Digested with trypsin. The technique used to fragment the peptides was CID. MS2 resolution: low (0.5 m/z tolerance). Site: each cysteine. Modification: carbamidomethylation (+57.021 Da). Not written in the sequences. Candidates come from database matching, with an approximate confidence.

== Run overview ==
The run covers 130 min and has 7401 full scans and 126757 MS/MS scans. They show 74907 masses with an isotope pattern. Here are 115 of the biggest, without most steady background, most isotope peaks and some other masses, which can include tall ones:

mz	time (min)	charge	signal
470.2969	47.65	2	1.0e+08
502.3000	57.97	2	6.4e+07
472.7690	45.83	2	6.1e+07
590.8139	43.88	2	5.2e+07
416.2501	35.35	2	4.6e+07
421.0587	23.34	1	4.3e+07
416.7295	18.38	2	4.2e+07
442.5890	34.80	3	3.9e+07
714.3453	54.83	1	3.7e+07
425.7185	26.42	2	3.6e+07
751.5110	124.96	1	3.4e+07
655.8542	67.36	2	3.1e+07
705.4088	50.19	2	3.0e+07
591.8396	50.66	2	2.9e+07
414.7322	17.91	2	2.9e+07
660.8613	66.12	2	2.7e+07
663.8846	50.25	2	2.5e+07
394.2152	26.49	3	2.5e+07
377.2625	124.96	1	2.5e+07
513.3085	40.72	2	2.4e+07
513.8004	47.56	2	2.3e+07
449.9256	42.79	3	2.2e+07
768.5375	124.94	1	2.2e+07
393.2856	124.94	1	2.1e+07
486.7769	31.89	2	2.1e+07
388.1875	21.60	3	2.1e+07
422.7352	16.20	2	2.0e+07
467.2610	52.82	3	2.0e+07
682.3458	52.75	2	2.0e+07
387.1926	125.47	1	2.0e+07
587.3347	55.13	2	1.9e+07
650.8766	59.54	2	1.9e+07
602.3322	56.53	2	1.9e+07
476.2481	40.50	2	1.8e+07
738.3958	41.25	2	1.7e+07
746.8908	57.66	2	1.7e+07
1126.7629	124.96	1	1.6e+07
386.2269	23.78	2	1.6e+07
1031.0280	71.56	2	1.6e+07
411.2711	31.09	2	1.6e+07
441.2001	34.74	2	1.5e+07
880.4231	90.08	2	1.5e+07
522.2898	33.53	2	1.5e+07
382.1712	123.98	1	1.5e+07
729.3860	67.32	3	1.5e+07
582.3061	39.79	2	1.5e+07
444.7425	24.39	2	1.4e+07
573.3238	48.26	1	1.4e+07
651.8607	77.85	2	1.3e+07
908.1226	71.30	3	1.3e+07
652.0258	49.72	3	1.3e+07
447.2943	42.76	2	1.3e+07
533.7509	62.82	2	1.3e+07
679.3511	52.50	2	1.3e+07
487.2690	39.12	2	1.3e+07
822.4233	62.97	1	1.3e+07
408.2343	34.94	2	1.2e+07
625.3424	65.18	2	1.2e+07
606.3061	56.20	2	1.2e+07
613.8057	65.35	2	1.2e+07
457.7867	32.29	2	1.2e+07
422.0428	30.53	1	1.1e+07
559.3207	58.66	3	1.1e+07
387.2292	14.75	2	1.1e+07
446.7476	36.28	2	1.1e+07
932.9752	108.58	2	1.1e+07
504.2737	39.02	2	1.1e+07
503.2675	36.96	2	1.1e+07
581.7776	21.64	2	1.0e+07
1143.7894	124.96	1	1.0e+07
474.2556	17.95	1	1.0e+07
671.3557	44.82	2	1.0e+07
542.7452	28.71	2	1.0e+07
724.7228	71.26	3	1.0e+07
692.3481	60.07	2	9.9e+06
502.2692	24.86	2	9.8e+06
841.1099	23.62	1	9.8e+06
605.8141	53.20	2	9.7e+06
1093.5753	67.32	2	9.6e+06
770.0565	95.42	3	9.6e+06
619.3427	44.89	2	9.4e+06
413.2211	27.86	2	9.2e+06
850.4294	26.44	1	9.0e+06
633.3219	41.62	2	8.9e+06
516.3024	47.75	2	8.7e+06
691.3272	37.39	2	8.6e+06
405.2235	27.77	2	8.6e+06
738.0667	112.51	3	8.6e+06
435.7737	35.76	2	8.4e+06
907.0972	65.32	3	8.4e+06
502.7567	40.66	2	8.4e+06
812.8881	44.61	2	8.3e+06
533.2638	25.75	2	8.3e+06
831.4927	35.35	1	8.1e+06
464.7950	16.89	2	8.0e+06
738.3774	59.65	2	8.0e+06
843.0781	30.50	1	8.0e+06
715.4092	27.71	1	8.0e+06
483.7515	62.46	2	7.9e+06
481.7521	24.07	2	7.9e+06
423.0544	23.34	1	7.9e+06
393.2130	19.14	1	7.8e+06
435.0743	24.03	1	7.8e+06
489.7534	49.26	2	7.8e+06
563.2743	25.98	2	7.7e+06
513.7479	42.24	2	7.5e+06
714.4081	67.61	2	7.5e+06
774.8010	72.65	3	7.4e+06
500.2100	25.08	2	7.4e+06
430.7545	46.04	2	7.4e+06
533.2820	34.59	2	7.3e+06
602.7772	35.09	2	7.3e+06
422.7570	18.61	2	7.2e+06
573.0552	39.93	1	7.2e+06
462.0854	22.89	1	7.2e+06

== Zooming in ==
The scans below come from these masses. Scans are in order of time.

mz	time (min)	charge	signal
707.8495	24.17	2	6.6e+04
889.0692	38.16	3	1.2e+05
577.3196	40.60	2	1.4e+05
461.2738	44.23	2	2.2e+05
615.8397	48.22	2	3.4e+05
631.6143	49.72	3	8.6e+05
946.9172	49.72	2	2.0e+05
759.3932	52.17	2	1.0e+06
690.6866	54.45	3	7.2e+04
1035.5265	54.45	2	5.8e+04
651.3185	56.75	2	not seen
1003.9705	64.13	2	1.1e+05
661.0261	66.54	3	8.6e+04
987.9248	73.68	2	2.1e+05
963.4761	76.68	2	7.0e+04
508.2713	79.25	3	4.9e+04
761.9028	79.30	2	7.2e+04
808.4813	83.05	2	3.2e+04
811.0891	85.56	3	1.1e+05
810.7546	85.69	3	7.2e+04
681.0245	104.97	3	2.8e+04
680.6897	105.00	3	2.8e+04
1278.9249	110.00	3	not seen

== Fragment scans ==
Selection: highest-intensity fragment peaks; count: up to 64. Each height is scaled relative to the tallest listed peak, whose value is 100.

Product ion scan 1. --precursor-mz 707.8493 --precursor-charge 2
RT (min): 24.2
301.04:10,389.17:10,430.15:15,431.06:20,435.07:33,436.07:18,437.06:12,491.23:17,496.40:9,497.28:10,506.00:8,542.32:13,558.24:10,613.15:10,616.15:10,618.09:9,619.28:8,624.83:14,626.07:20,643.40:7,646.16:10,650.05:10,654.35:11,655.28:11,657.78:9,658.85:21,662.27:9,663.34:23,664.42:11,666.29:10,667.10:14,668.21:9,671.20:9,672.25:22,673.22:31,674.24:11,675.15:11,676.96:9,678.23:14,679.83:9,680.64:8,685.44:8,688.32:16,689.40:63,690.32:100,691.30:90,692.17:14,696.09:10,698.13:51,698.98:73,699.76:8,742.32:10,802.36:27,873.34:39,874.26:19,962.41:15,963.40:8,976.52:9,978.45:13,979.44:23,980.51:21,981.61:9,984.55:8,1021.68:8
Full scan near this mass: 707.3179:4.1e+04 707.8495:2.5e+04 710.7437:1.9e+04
Proposed sequence: VEEALAENQQQR
Confidence in the match: probable
Fragment annotation: 431.06 (y3), 542.32 (b5), 613.15 (b6), 673.22 (y5), 674.24 (y5 iso1), 698.98 (precursor-H2O^2+), 742.32 (b7), 802.36 (y6), 873.34 (y7), 874.26 (y7 iso1), 984.55 (b9)

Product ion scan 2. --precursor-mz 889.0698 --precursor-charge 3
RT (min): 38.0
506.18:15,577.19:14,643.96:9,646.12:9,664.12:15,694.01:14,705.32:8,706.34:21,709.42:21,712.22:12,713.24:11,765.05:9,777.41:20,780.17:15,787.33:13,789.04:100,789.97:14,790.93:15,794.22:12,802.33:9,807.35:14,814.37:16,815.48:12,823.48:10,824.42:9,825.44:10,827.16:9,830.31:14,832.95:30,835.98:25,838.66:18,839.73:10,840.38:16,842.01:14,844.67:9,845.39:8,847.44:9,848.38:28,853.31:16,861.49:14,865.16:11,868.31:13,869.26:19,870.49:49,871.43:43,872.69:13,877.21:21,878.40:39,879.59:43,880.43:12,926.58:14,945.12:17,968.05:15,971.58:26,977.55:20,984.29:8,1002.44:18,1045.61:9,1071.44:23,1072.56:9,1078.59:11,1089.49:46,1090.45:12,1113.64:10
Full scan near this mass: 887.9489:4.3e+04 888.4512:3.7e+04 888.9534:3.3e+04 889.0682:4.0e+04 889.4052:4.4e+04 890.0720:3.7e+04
Proposed sequence: AAPAEDGTTSTSPGTNETVTAEAETEK
Confidence in the match: confident
Fragment annotation: 506.18 (y4), 706.34 (y6), 777.41 (y7), 789.04 (y15^2+), 814.37 (b9), 878.40 (y8), 926.58 (y18^2+), 945.12 (b20^2+), 977.55 (y9), 1002.44 (b11), 1078.59 (y10), 1089.49 (b12), 1090.45 (b12 iso1), 1113.64 (y22^2+)

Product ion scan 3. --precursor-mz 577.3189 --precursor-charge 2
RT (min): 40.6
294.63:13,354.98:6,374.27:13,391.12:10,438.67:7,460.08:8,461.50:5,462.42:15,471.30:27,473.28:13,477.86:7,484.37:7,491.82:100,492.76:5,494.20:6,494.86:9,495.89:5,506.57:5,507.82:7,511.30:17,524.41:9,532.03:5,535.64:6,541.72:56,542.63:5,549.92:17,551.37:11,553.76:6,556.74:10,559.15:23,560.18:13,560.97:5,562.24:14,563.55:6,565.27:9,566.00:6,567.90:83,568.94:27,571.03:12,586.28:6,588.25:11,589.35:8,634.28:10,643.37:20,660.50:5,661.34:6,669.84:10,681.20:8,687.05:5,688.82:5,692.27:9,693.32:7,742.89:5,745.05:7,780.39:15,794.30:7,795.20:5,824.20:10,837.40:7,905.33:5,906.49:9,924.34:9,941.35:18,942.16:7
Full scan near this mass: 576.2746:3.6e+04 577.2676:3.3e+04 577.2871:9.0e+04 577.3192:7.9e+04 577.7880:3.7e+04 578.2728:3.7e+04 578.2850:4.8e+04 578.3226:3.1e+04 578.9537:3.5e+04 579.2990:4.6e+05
Proposed sequence: GNPELGLVQAR
Confidence in the match: likely
Fragment annotation: 374.27 (y3), 473.28 (y4), 491.82 (y9^2+), 494.20 (b5-NH3), 511.30 (b5), 567.90 (precursor-H2O^2+), 586.28 (y5), 643.37 (y6), 780.39 (b8)

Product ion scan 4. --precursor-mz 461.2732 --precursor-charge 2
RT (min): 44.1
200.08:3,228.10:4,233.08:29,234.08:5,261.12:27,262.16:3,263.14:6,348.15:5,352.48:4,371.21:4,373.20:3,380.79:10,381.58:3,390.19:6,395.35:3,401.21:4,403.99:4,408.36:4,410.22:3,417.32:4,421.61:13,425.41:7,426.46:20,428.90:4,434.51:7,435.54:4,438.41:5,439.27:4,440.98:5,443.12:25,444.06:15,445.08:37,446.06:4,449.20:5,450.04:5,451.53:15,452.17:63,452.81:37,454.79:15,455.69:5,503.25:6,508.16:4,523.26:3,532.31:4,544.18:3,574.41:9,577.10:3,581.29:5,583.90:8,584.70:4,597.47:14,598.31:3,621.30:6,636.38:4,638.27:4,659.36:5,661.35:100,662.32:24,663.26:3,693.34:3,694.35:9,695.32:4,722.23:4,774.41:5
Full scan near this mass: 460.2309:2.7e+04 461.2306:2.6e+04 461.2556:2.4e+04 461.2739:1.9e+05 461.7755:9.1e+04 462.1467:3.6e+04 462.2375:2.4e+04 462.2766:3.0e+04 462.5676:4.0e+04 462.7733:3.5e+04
Proposed sequence: FLSAISVGK
Confidence in the match: possible
Competing matches: FISAISVGK (unlikely)
Leucine and isoleucine cannot be told apart here.
Fragment annotation, taking the likeliest candidate: 233.08 (a2), 261.12 (b2), 348.15 (b3), 373.20 (y4-NH3), 390.19 (y4), 401.21 (b4-H2O), 452.17 (precursor-H2O^2+), 503.25 (y5), 532.31 (b5), 574.41 (y6), 661.35 (y7), 662.32 (y7 iso1), 774.41 (y8)

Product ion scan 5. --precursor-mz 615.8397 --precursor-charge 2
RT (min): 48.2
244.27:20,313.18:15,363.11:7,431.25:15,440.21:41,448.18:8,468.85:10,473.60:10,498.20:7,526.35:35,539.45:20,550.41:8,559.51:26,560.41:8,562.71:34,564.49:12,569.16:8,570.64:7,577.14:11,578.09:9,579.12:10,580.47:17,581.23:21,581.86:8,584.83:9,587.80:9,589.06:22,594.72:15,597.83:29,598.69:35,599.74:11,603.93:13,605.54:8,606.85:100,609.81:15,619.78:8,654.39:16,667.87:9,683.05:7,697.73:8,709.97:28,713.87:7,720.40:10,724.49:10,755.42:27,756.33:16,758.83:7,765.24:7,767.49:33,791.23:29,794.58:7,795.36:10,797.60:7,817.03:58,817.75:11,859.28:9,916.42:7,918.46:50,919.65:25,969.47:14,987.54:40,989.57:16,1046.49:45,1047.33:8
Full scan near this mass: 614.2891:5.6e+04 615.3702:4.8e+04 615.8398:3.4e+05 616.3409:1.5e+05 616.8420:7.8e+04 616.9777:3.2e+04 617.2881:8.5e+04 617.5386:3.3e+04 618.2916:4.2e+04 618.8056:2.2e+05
Proposed sequence: ALGAYTDVPVPK
Confidence in the match: confident
Fragment annotation: 244.27 (y2), 313.18 (b4), 440.21 (y4), 448.18 (a5), 539.45 (y5), 577.14 (b6), 580.47 (y11^2+), 606.85 (precursor-H2O^2+), 654.39 (y6), 755.42 (y7), 756.33 (y7 iso1), 791.23 (b8), 918.46 (y8), 919.65 (y8 iso1), 969.47 (b10-H2O), 987.54 (b10), 989.57 (y9), 1046.49 (y10), 1047.33 (y10 iso1)

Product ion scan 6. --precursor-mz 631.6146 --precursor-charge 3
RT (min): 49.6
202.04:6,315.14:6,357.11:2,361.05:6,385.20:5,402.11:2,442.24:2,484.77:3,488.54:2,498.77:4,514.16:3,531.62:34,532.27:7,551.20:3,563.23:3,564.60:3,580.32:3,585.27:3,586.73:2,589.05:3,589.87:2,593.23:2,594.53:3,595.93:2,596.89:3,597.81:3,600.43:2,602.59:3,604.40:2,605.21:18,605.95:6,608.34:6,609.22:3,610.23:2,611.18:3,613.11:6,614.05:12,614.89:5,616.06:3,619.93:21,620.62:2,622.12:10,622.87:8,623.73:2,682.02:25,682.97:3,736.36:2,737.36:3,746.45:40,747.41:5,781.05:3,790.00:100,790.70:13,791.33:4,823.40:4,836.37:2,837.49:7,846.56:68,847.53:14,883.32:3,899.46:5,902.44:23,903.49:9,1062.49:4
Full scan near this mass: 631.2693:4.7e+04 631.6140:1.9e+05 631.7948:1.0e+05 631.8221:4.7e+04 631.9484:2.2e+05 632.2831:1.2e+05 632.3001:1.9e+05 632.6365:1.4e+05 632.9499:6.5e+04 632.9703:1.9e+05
Proposed sequence: SNLSEFDDVEGHPGFDK
Confidence in the match: confident
Fragment annotation: 202.04 (b2), 315.14 (b3), 402.11 (b4), 514.16 (b5-NH3), 563.23 (y5), 608.34 (y11^2+), 682.02 (y12^2+), 746.45 (y13^2+), 790.00 (y14^2+), 846.56 (y15^2+)

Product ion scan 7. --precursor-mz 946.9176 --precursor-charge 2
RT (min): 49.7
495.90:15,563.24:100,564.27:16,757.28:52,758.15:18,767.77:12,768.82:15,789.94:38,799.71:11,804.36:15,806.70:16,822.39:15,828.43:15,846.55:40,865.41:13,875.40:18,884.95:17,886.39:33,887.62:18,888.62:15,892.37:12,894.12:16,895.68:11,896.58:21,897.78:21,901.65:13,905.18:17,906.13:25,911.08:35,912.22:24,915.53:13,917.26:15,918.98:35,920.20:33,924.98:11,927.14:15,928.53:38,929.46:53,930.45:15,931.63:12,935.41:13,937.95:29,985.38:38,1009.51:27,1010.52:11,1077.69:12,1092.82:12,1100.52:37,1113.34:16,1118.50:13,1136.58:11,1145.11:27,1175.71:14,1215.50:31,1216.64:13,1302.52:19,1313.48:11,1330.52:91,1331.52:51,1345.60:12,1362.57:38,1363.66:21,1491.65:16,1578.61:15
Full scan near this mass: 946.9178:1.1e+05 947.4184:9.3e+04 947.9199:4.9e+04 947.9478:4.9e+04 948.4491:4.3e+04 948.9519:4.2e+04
The same neutral mass as scan 6, at another charge and at about the same time. The peaks in common include that scan's y5, y14^2+ and y15^2+.
Proposed sequence: SNLSEFDDVEGHPGFDK
Confidence in the match: confident
Fragment annotation: 563.24 (y5), 564.27 (y5 iso1), 757.28 (y7), 758.15 (y7 iso1), 789.94 (y14^2+), 846.55 (y15^2+), 886.39 (y8), 937.95 (precursor-H2O^2+), 985.38 (y9), 1100.52 (y10), 1118.50 (b10-H2O), 1136.58 (b10), 1215.50 (y11), 1216.64 (y11 iso1), 1302.52 (a12), 1313.48 (b12-NH3), 1330.52 (b12), 1331.52 (b12 iso1), 1362.57 (y12), 1363.66 (y12 iso1), 1491.65 (y13), 1578.61 (y14)

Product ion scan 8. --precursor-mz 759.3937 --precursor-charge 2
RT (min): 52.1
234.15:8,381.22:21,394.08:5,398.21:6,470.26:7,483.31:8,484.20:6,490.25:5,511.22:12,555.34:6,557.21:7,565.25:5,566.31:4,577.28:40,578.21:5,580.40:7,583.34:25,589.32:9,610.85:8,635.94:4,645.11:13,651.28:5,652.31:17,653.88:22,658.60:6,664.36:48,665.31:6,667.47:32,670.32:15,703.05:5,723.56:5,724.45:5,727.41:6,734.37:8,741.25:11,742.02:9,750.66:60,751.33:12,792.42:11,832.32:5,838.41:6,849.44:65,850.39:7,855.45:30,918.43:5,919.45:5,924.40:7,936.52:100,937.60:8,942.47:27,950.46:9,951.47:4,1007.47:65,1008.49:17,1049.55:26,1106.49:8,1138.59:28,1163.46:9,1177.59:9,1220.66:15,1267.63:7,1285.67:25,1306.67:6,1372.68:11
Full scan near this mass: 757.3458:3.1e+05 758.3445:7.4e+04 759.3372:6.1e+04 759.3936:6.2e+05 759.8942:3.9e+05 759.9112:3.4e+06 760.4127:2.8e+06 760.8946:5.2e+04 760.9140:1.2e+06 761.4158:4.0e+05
Proposed sequence: LALGGVGTDEDTLTR
Confidence in the match: confident
Fragment annotation: 394.08 (b5-H2O), 483.31 (a6), 490.25 (y4), 511.22 (b6), 610.85 (y12^2+), 651.28 (b8-H2O), 667.47 (y13^2+), 703.05 (y14^2+), 734.37 (y6), 750.66 (precursor-H2O^2+), 832.32 (y7-NH3), 849.44 (y7), 850.39 (y7 iso1), 950.46 (y8), 951.47 (y8 iso1), 1007.47 (y9), 1008.49 (y9 iso1), 1106.49 (y10), 1163.46 (y11), 1220.66 (y12)

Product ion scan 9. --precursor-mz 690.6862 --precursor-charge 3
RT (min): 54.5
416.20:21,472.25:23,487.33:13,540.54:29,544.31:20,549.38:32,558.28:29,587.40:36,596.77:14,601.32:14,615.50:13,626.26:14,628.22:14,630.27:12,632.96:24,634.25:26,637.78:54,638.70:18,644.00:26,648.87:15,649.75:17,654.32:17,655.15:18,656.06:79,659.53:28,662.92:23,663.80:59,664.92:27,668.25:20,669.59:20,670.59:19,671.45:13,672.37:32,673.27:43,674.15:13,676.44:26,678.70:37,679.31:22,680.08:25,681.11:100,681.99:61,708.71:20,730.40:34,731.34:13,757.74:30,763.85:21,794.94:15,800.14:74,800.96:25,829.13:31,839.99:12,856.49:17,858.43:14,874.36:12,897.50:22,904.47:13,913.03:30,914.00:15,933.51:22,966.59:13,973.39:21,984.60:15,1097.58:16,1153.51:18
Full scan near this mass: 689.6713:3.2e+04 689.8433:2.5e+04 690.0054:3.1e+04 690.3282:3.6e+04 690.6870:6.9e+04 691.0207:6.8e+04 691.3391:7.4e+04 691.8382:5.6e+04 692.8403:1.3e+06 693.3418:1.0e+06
Proposed sequence: IGATEPSQLSIDQN(+0.98)AQGLAR
Confidence in the match: probable
Fragment annotation: 416.20 (y4), 472.25 (b5), 544.31 (y5), 549.38 (b11^2+), 587.40 (y11^2+), 615.50 (y6), 644.00 (y12^2+), 730.40 (y7), 731.34 (y7 iso1), 763.85 (b15^2+), 800.14 (y15^2+), 856.49 (b17^2+), 858.43 (y8), 897.50 (b9), 913.03 (b18^2+), 973.39 (y9), 984.60 (b10), 1097.58 (b11)

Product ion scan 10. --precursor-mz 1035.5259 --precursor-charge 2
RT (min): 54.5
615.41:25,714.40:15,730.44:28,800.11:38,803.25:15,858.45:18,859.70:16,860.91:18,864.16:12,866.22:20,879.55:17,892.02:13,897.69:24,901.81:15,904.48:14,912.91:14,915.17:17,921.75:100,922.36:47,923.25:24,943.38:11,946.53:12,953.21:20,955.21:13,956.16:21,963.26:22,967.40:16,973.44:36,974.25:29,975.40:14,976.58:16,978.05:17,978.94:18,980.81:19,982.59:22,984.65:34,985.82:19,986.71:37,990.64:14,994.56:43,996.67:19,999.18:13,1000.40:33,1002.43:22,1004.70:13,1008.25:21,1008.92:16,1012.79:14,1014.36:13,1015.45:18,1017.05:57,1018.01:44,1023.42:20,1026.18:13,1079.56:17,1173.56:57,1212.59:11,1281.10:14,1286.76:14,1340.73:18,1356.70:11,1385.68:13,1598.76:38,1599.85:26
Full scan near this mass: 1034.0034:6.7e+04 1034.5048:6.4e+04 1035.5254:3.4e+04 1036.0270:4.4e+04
Same neutral mass as scan 9, at another charge and at about the same time. Recurring here: that scan's b9, b10, y6, y7, y8, y9 and y15^2+.
Proposed sequence: IGATEPSQLSIDQN(+0.98)AQGLAR
Confidence in the match: probable
Fragment annotation: 615.41 (y6), 730.44 (y7), 800.11 (y15^2+), 858.45 (y8), 879.55 (b9-H2O), 897.69 (b9), 915.17 (y17^2+), 973.44 (y9), 984.65 (b10), 985.82 (b10 iso1), 1079.56 (b11-H2O), 1173.56 (y11), 1212.59 (b12), 1286.76 (y12), 1340.73 (b13), 1598.76 (y15), 1599.85 (y15 iso1)

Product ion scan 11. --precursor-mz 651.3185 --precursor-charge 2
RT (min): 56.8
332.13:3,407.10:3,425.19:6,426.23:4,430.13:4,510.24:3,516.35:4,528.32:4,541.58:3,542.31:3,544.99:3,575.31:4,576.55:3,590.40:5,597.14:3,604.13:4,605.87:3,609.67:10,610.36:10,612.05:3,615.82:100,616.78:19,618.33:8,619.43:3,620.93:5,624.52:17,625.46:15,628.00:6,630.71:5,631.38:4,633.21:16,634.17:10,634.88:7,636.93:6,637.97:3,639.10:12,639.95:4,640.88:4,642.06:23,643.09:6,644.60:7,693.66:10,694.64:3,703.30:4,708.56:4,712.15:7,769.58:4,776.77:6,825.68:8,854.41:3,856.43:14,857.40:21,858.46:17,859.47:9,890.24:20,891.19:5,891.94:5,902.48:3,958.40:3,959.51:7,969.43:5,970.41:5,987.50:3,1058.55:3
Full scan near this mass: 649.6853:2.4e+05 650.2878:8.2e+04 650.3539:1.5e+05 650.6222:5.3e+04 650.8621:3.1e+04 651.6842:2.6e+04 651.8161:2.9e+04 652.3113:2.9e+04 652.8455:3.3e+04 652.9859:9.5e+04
Proposed sequence: no reliable match

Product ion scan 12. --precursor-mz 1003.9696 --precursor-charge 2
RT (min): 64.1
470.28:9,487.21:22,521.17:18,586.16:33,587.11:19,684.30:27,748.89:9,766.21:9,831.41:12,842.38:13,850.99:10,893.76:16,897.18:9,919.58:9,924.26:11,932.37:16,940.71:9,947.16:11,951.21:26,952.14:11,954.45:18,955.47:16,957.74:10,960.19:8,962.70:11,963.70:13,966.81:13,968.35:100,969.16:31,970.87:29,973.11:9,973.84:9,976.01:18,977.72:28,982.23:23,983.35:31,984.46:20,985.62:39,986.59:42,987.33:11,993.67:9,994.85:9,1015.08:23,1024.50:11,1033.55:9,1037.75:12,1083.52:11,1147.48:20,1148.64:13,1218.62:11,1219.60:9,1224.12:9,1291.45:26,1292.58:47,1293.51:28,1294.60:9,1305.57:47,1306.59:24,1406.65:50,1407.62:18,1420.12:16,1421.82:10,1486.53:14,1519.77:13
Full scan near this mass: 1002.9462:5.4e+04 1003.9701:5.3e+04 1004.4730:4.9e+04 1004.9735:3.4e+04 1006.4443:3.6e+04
Proposed sequence: ETADAITSANTTFYTWSK
Confidence in the match: confident
Fragment annotation: 521.17 (y4), 684.30 (y5 or b7-H2O), 831.41 (y6), 842.38 (b9-H2O), 932.37 (y7), 994.85 (precursor-H2O^2+), 1033.55 (y8), 1147.48 (y9), 1148.64 (y9 iso1), 1218.62 (y10), 1219.60 (y10 iso1), 1305.57 (y11), 1306.59 (y11 iso1), 1406.65 (y12), 1407.62 (y12 iso1), 1486.53 (b14), 1519.77 (y13)

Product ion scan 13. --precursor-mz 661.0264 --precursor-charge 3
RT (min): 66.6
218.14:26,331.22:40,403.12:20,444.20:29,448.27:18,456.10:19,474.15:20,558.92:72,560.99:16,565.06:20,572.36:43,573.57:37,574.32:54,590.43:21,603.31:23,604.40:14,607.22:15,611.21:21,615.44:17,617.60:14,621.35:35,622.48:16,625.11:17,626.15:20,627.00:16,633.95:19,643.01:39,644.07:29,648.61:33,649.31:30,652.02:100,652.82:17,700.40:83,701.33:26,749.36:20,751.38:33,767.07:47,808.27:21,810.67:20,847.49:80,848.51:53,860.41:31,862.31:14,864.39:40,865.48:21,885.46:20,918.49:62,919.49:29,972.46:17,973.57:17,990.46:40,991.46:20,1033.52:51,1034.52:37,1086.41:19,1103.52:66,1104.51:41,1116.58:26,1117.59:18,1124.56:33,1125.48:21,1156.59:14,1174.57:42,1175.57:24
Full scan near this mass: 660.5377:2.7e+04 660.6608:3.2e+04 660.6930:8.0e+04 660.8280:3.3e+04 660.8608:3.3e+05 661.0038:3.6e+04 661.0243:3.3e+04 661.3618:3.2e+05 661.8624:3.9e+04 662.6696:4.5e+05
Proposed sequence: AHAGATLEIPSEEILSTLK at M+1
Confidence in the match: probable
Fragment annotation: 448.27 (y4), 558.92 (y10^2+), 615.44 (y11^2+), 751.38 (b8), 767.07 (b15^2+), 810.67 (b16^2+), 864.39 (b9), 865.48 (b9 iso1), 1116.58 (y10), 1117.59 (y10 iso1)

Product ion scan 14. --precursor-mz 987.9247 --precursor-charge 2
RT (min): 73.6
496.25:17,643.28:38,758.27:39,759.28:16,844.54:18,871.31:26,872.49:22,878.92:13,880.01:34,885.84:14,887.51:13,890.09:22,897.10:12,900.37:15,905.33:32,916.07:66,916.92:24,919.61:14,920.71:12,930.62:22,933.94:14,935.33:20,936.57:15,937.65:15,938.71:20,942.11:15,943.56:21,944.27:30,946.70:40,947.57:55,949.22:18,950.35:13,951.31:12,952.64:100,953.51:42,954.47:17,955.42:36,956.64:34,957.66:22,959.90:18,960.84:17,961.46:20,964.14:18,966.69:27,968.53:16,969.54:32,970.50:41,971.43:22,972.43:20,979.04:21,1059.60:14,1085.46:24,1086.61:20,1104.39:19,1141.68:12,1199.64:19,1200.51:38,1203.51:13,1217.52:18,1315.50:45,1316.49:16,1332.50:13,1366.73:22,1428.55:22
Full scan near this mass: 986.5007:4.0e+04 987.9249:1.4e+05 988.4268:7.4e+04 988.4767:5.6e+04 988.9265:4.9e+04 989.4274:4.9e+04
Proposed sequence: SEASGDLDDVDLDFDFSK
Confidence in the match: confident
Fragment annotation: 496.25 (y4), 643.28 (y5), 758.27 (y6), 759.28 (y6 iso1), 844.54 (y15^2+), 871.31 (y7), 880.01 (y16^2+), 979.04 (precursor-H2O^2+), 1085.46 (y9), 1086.61 (y9 iso1), 1104.39 (b11), 1200.51 (y10), 1217.52 (b12), 1315.50 (y11), 1316.49 (y11 iso1), 1332.50 (b13), 1428.55 (y12)

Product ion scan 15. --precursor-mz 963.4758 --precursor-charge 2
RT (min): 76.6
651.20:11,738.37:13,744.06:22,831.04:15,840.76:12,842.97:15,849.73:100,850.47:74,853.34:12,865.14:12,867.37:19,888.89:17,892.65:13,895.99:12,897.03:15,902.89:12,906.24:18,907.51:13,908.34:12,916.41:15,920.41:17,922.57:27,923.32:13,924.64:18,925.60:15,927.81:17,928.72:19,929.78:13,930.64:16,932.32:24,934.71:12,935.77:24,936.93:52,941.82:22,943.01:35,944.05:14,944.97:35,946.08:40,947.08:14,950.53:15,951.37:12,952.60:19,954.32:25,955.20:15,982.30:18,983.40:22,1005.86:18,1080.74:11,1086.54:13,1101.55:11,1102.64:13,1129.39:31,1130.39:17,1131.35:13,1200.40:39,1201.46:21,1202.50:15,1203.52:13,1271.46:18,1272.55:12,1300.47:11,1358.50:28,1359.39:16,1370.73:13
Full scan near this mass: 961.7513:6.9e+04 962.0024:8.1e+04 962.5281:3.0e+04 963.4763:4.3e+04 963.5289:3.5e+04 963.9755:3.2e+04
Proposed sequence: LLGGLLSAAFDESTCQSR at M+1
Confidence in the match: probable
Fragment annotation: 651.20 (y5), 738.37 (y6), 849.73 (y16^2+), 867.37 (y7), 982.30 (y8), 1129.39 (y9), 1130.39 (y9 iso1), 1200.40 (y10), 1201.46 (y10 iso1), 1271.46 (y11), 1272.55 (y11 iso1), 1358.50 (y12), 1359.39 (y12 iso1)

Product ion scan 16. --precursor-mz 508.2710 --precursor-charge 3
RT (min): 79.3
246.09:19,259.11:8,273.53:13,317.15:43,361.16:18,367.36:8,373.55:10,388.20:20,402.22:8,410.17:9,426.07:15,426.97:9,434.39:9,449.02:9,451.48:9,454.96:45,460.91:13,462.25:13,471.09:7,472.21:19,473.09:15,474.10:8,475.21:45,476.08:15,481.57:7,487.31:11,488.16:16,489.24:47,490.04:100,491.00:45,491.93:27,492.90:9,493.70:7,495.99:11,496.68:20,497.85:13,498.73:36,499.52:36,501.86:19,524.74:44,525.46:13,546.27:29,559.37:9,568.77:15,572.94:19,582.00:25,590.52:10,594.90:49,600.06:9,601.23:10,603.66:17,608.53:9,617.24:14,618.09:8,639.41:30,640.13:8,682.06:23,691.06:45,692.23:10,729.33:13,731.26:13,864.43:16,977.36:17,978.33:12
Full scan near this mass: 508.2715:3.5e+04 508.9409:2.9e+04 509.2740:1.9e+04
Proposed sequence: AAFAGLDAFLASAAAR
Confidence in the match: confident
Fragment annotation: 246.09 (y2), 317.15 (y3), 361.16 (b4), 388.20 (y4), 475.21 (y5), 476.08 (y5 iso1), 489.24 (b10^2+), 496.68 (y10^2+), 524.74 (b11^2+), 546.27 (y6), 559.37 (b12-H2O^2+), 568.77 (b12^2+), 582.00 (y12^2+), 594.90 (b13-H2O^2+), 617.24 (y13^2+), 639.41 (b14^2+), 691.06 (y14^2+), 864.43 (b9)

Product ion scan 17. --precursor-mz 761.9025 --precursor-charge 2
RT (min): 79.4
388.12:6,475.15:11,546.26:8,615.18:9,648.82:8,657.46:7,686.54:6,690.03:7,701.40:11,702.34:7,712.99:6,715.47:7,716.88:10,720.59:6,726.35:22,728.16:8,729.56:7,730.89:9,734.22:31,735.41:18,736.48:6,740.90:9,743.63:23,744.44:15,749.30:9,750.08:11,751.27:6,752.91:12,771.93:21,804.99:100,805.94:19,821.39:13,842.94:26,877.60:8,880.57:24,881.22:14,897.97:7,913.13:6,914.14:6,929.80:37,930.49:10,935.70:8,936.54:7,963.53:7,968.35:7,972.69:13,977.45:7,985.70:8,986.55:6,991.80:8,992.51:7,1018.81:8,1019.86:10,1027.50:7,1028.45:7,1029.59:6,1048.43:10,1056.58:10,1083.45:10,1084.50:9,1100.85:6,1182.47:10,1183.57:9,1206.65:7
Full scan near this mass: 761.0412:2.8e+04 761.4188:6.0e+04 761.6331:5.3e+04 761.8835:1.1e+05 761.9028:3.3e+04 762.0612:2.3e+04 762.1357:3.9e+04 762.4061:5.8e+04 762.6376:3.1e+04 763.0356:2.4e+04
The same neutral mass as scan 16, at another charge and at about the same time. Recurring here: that scan's y4, y5 and y6.
Proposed sequence: AAFAGLDAFLASAAAR
Confidence in the match: likely
Fragment annotation: 388.12 (y4), 475.15 (y5), 546.26 (y6), 726.35 (y15^2+), 752.91 (precursor-H2O^2+), 877.60 (y9), 977.45 (b10), 992.51 (y10), 1048.43 (b11), 1206.65 (b13)

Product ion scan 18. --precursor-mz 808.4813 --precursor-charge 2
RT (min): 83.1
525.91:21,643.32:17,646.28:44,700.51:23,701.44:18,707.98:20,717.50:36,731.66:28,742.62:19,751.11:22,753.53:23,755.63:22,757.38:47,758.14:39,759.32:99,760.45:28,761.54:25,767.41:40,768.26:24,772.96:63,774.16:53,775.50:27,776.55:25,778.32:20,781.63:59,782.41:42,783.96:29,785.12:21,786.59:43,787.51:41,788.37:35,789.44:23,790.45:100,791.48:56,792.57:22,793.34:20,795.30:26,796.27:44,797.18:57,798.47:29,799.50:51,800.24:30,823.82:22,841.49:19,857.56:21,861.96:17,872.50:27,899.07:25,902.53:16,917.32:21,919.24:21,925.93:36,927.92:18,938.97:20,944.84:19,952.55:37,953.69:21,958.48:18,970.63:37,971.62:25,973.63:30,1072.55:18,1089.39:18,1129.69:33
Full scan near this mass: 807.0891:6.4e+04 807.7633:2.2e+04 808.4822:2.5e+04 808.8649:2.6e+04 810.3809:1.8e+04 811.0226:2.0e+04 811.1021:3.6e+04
Proposed sequence: LPYLGVTILPVQFR
Confidence in the match: probable
Fragment annotation: 643.32 (b6), 646.28 (y5), 759.32 (y6), 760.45 (y6 iso1), 799.50 (precursor-H2O^2+), 857.56 (b8), 872.50 (y7), 970.63 (b9), 971.62 (b9 iso1), 973.63 (y8), 1072.55 (y9), 1129.69 (y10)

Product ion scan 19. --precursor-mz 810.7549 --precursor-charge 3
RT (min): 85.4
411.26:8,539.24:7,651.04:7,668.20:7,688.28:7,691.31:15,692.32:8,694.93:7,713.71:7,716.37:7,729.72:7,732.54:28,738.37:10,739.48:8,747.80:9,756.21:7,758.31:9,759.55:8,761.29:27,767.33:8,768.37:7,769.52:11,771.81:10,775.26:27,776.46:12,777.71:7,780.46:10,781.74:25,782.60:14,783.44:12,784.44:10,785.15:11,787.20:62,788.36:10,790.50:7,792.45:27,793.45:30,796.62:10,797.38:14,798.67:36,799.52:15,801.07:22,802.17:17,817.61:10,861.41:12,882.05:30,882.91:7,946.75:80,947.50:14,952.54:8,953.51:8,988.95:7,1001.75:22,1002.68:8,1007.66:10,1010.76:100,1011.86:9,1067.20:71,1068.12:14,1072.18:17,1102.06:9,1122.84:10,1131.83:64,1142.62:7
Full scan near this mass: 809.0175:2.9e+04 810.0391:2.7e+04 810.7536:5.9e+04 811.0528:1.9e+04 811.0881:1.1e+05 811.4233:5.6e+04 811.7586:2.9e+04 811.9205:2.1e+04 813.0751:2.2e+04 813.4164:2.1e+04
Proposed sequence: APELQEEAVYGLTEVLRDEIR
Confidence in the match: confident
Fragment annotation: 411.26 (b4), 539.24 (b5), 688.28 (y5), 732.54 (y12^2+), 787.20 (y20^3+), 797.38 (b7), 817.61 (y14^2+), 882.05 (y15^2+), 946.75 (y16^2+), 1007.66 (b18^2+), 1010.76 (y17^2+), 1067.20 (y18^2+), 1072.18 (b19^2+), 1131.83 (y19^2+)

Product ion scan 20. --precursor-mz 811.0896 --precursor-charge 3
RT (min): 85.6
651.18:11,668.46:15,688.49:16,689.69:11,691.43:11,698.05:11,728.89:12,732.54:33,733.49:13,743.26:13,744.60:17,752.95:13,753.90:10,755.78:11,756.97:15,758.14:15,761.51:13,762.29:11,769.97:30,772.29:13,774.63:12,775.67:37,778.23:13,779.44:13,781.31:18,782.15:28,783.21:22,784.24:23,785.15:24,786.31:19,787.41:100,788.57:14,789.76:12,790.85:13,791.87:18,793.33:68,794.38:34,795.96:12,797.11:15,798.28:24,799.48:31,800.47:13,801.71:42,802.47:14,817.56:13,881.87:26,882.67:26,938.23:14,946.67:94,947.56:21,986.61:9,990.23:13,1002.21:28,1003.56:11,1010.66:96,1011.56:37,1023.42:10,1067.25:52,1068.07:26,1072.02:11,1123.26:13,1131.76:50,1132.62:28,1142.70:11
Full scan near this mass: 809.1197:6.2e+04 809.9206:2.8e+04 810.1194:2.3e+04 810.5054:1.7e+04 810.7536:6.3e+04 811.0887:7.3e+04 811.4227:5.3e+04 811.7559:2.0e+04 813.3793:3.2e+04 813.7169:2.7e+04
Proposed sequence: APELQEEAVYGLTEVLRDEIR at M+1
Confidence in the match: confident
Fragment annotation: 688.49 (y5), 732.54 (y12^2+), 782.15 (y13^2+), 787.41 (y20^3+), 801.71 (y6), 817.56 (y14^2+), 946.67 (y16^2+), 1010.66 (y17^2+), 1067.25 (y18^2+), 1072.02 (b19^2+), 1131.76 (y19^2+)

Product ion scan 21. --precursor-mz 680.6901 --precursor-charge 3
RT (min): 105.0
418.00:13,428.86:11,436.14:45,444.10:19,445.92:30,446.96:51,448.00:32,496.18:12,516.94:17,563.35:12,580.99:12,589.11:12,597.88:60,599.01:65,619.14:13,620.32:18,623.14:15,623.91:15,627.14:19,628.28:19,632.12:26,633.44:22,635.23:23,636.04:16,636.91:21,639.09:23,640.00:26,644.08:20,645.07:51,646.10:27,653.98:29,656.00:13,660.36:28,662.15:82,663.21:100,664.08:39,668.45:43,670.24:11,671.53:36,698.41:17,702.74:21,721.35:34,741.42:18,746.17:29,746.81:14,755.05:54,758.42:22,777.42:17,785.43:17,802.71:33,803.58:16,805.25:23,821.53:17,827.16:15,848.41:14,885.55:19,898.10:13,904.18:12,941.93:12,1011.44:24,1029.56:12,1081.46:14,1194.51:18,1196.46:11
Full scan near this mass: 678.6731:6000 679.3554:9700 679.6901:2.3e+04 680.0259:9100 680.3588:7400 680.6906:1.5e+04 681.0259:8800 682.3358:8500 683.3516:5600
Proposed sequence: EMASILLSALYADLLDSSK
Confidence in the match: confident
Fragment annotation: 436.14 (y4), 627.14 (b6-H2O), 632.12 (b12^2+), 645.07 (b6), 646.10 (b6 iso1), 662.15 (y6), 698.41 (y13^2+), 755.05 (y14^2+), 758.42 (b7), 777.42 (y7), 802.71 (b15^2+), 848.41 (y8), 904.18 (b17^2+), 1011.44 (y9), 1029.56 (b10)

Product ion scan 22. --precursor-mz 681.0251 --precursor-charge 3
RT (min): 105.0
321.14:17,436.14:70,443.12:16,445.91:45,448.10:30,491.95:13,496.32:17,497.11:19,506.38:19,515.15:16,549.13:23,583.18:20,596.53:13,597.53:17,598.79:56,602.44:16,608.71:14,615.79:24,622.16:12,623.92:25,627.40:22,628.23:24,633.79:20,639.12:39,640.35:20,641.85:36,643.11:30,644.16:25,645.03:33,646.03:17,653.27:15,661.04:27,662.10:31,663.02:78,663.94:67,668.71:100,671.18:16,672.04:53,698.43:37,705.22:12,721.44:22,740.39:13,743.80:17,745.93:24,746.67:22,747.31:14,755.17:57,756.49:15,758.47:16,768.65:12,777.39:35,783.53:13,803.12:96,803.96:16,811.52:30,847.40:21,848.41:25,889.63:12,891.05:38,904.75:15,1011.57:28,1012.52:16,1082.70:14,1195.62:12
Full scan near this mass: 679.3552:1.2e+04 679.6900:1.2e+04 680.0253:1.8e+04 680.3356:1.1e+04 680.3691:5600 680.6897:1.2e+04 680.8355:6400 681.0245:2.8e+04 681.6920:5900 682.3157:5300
Proposed sequence: EMASILLSALYADLLDSSK at M+1
Confidence in the match: confident
Fragment annotation: 321.14 (y3), 436.14 (y4), 506.38 (y9^2+ or b10-H2O^2+), 549.13 (y5), 598.79 (y11^2+), 641.85 (y12^2+), 662.10 (y6), 698.43 (y13^2+), 740.39 (b7-H2O), 755.17 (y14^2+), 758.47 (b7), 777.39 (y7), 803.12 (b15^2+), 811.52 (y15^2+), 848.41 (y8), 1011.57 (y9 or b10-H2O), 1195.62 (y11)

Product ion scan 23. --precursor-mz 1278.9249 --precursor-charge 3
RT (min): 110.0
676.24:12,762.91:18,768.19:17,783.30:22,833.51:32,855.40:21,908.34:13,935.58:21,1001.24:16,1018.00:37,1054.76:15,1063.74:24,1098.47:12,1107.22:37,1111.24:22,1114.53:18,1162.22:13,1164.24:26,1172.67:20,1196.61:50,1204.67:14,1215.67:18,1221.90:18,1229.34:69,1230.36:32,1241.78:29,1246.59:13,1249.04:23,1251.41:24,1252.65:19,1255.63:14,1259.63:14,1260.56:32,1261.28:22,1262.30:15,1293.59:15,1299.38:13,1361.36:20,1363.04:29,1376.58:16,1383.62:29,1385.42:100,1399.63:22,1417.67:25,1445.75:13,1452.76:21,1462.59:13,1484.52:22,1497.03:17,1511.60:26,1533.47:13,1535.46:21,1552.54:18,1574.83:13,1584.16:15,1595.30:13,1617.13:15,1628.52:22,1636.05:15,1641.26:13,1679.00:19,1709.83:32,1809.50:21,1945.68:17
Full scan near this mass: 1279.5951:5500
Proposed sequence: TDPQGAVNFALMMSQMEGGCPLDYNTITDLFLQR at M+1
Confidence in the match: unlikely
Competing matches: TDPQGAVNFALMMSQMEGGCPLDYN(+0.98)TITDLFLQR (unlikely); TDPQGAVNFALMMSQMEGGCPLDYNTITDLFLQ(+0.98)R (unlikely)
Fragment annotation, taking the likeliest candidate: 676.24 (y5), 783.30 (b8), 1063.74 (b20^2+), 1114.53 (b11), 1229.34 (y21^2+), 1376.58 (b13), 1383.62 (y11), 1445.75 (b14-H2O), 1452.76 (y25^2+), 1709.83 (b31^2+), 1809.50 (y32^2+)

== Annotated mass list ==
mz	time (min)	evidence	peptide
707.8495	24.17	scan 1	VEEALAENQQQR
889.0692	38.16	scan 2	AAPAEDGTTSTSPGTNETVTAEAETEK
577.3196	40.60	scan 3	GNPELGLVQAR (uncertain)
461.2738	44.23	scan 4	FLSAISVGK (only a guess)
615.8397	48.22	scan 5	ALGAYTDVPVPK
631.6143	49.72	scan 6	SNLSEFDDVEGHPGFDK
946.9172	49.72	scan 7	SNLSEFDDVEGHPGFDK
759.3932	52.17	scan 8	LALGGVGTDEDTLTR
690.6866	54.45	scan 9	IGATEPSQLSIDQN(+0.98)AQGLAR
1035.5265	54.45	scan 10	IGATEPSQLSIDQN(+0.98)AQGLAR
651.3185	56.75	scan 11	unassigned
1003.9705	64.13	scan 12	ETADAITSANTTFYTWSK
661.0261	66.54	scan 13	AHAGATLEIPSEEILSTLK at M+1
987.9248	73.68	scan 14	SEASGDLDDVDLDFDFSK
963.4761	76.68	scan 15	LLGGLLSAAFDESTCQSR at M+1
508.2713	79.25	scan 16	AAFAGLDAFLASAAAR
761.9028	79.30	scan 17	AAFAGLDAFLASAAAR (uncertain)
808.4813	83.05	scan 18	LPYLGVTILPVQFR
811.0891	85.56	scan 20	APELQEEAVYGLTEVLRDEIR at M+1
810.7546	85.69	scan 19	APELQEEAVYGLTEVLRDEIR
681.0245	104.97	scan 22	EMASILLSALYADLLDSSK at M+1
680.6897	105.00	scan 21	EMASILLSALYADLLDSSK
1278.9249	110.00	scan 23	TDPQGAVNFALMMSQMEGGCPLDYNTITDLFLQR at M+1 (only a guess)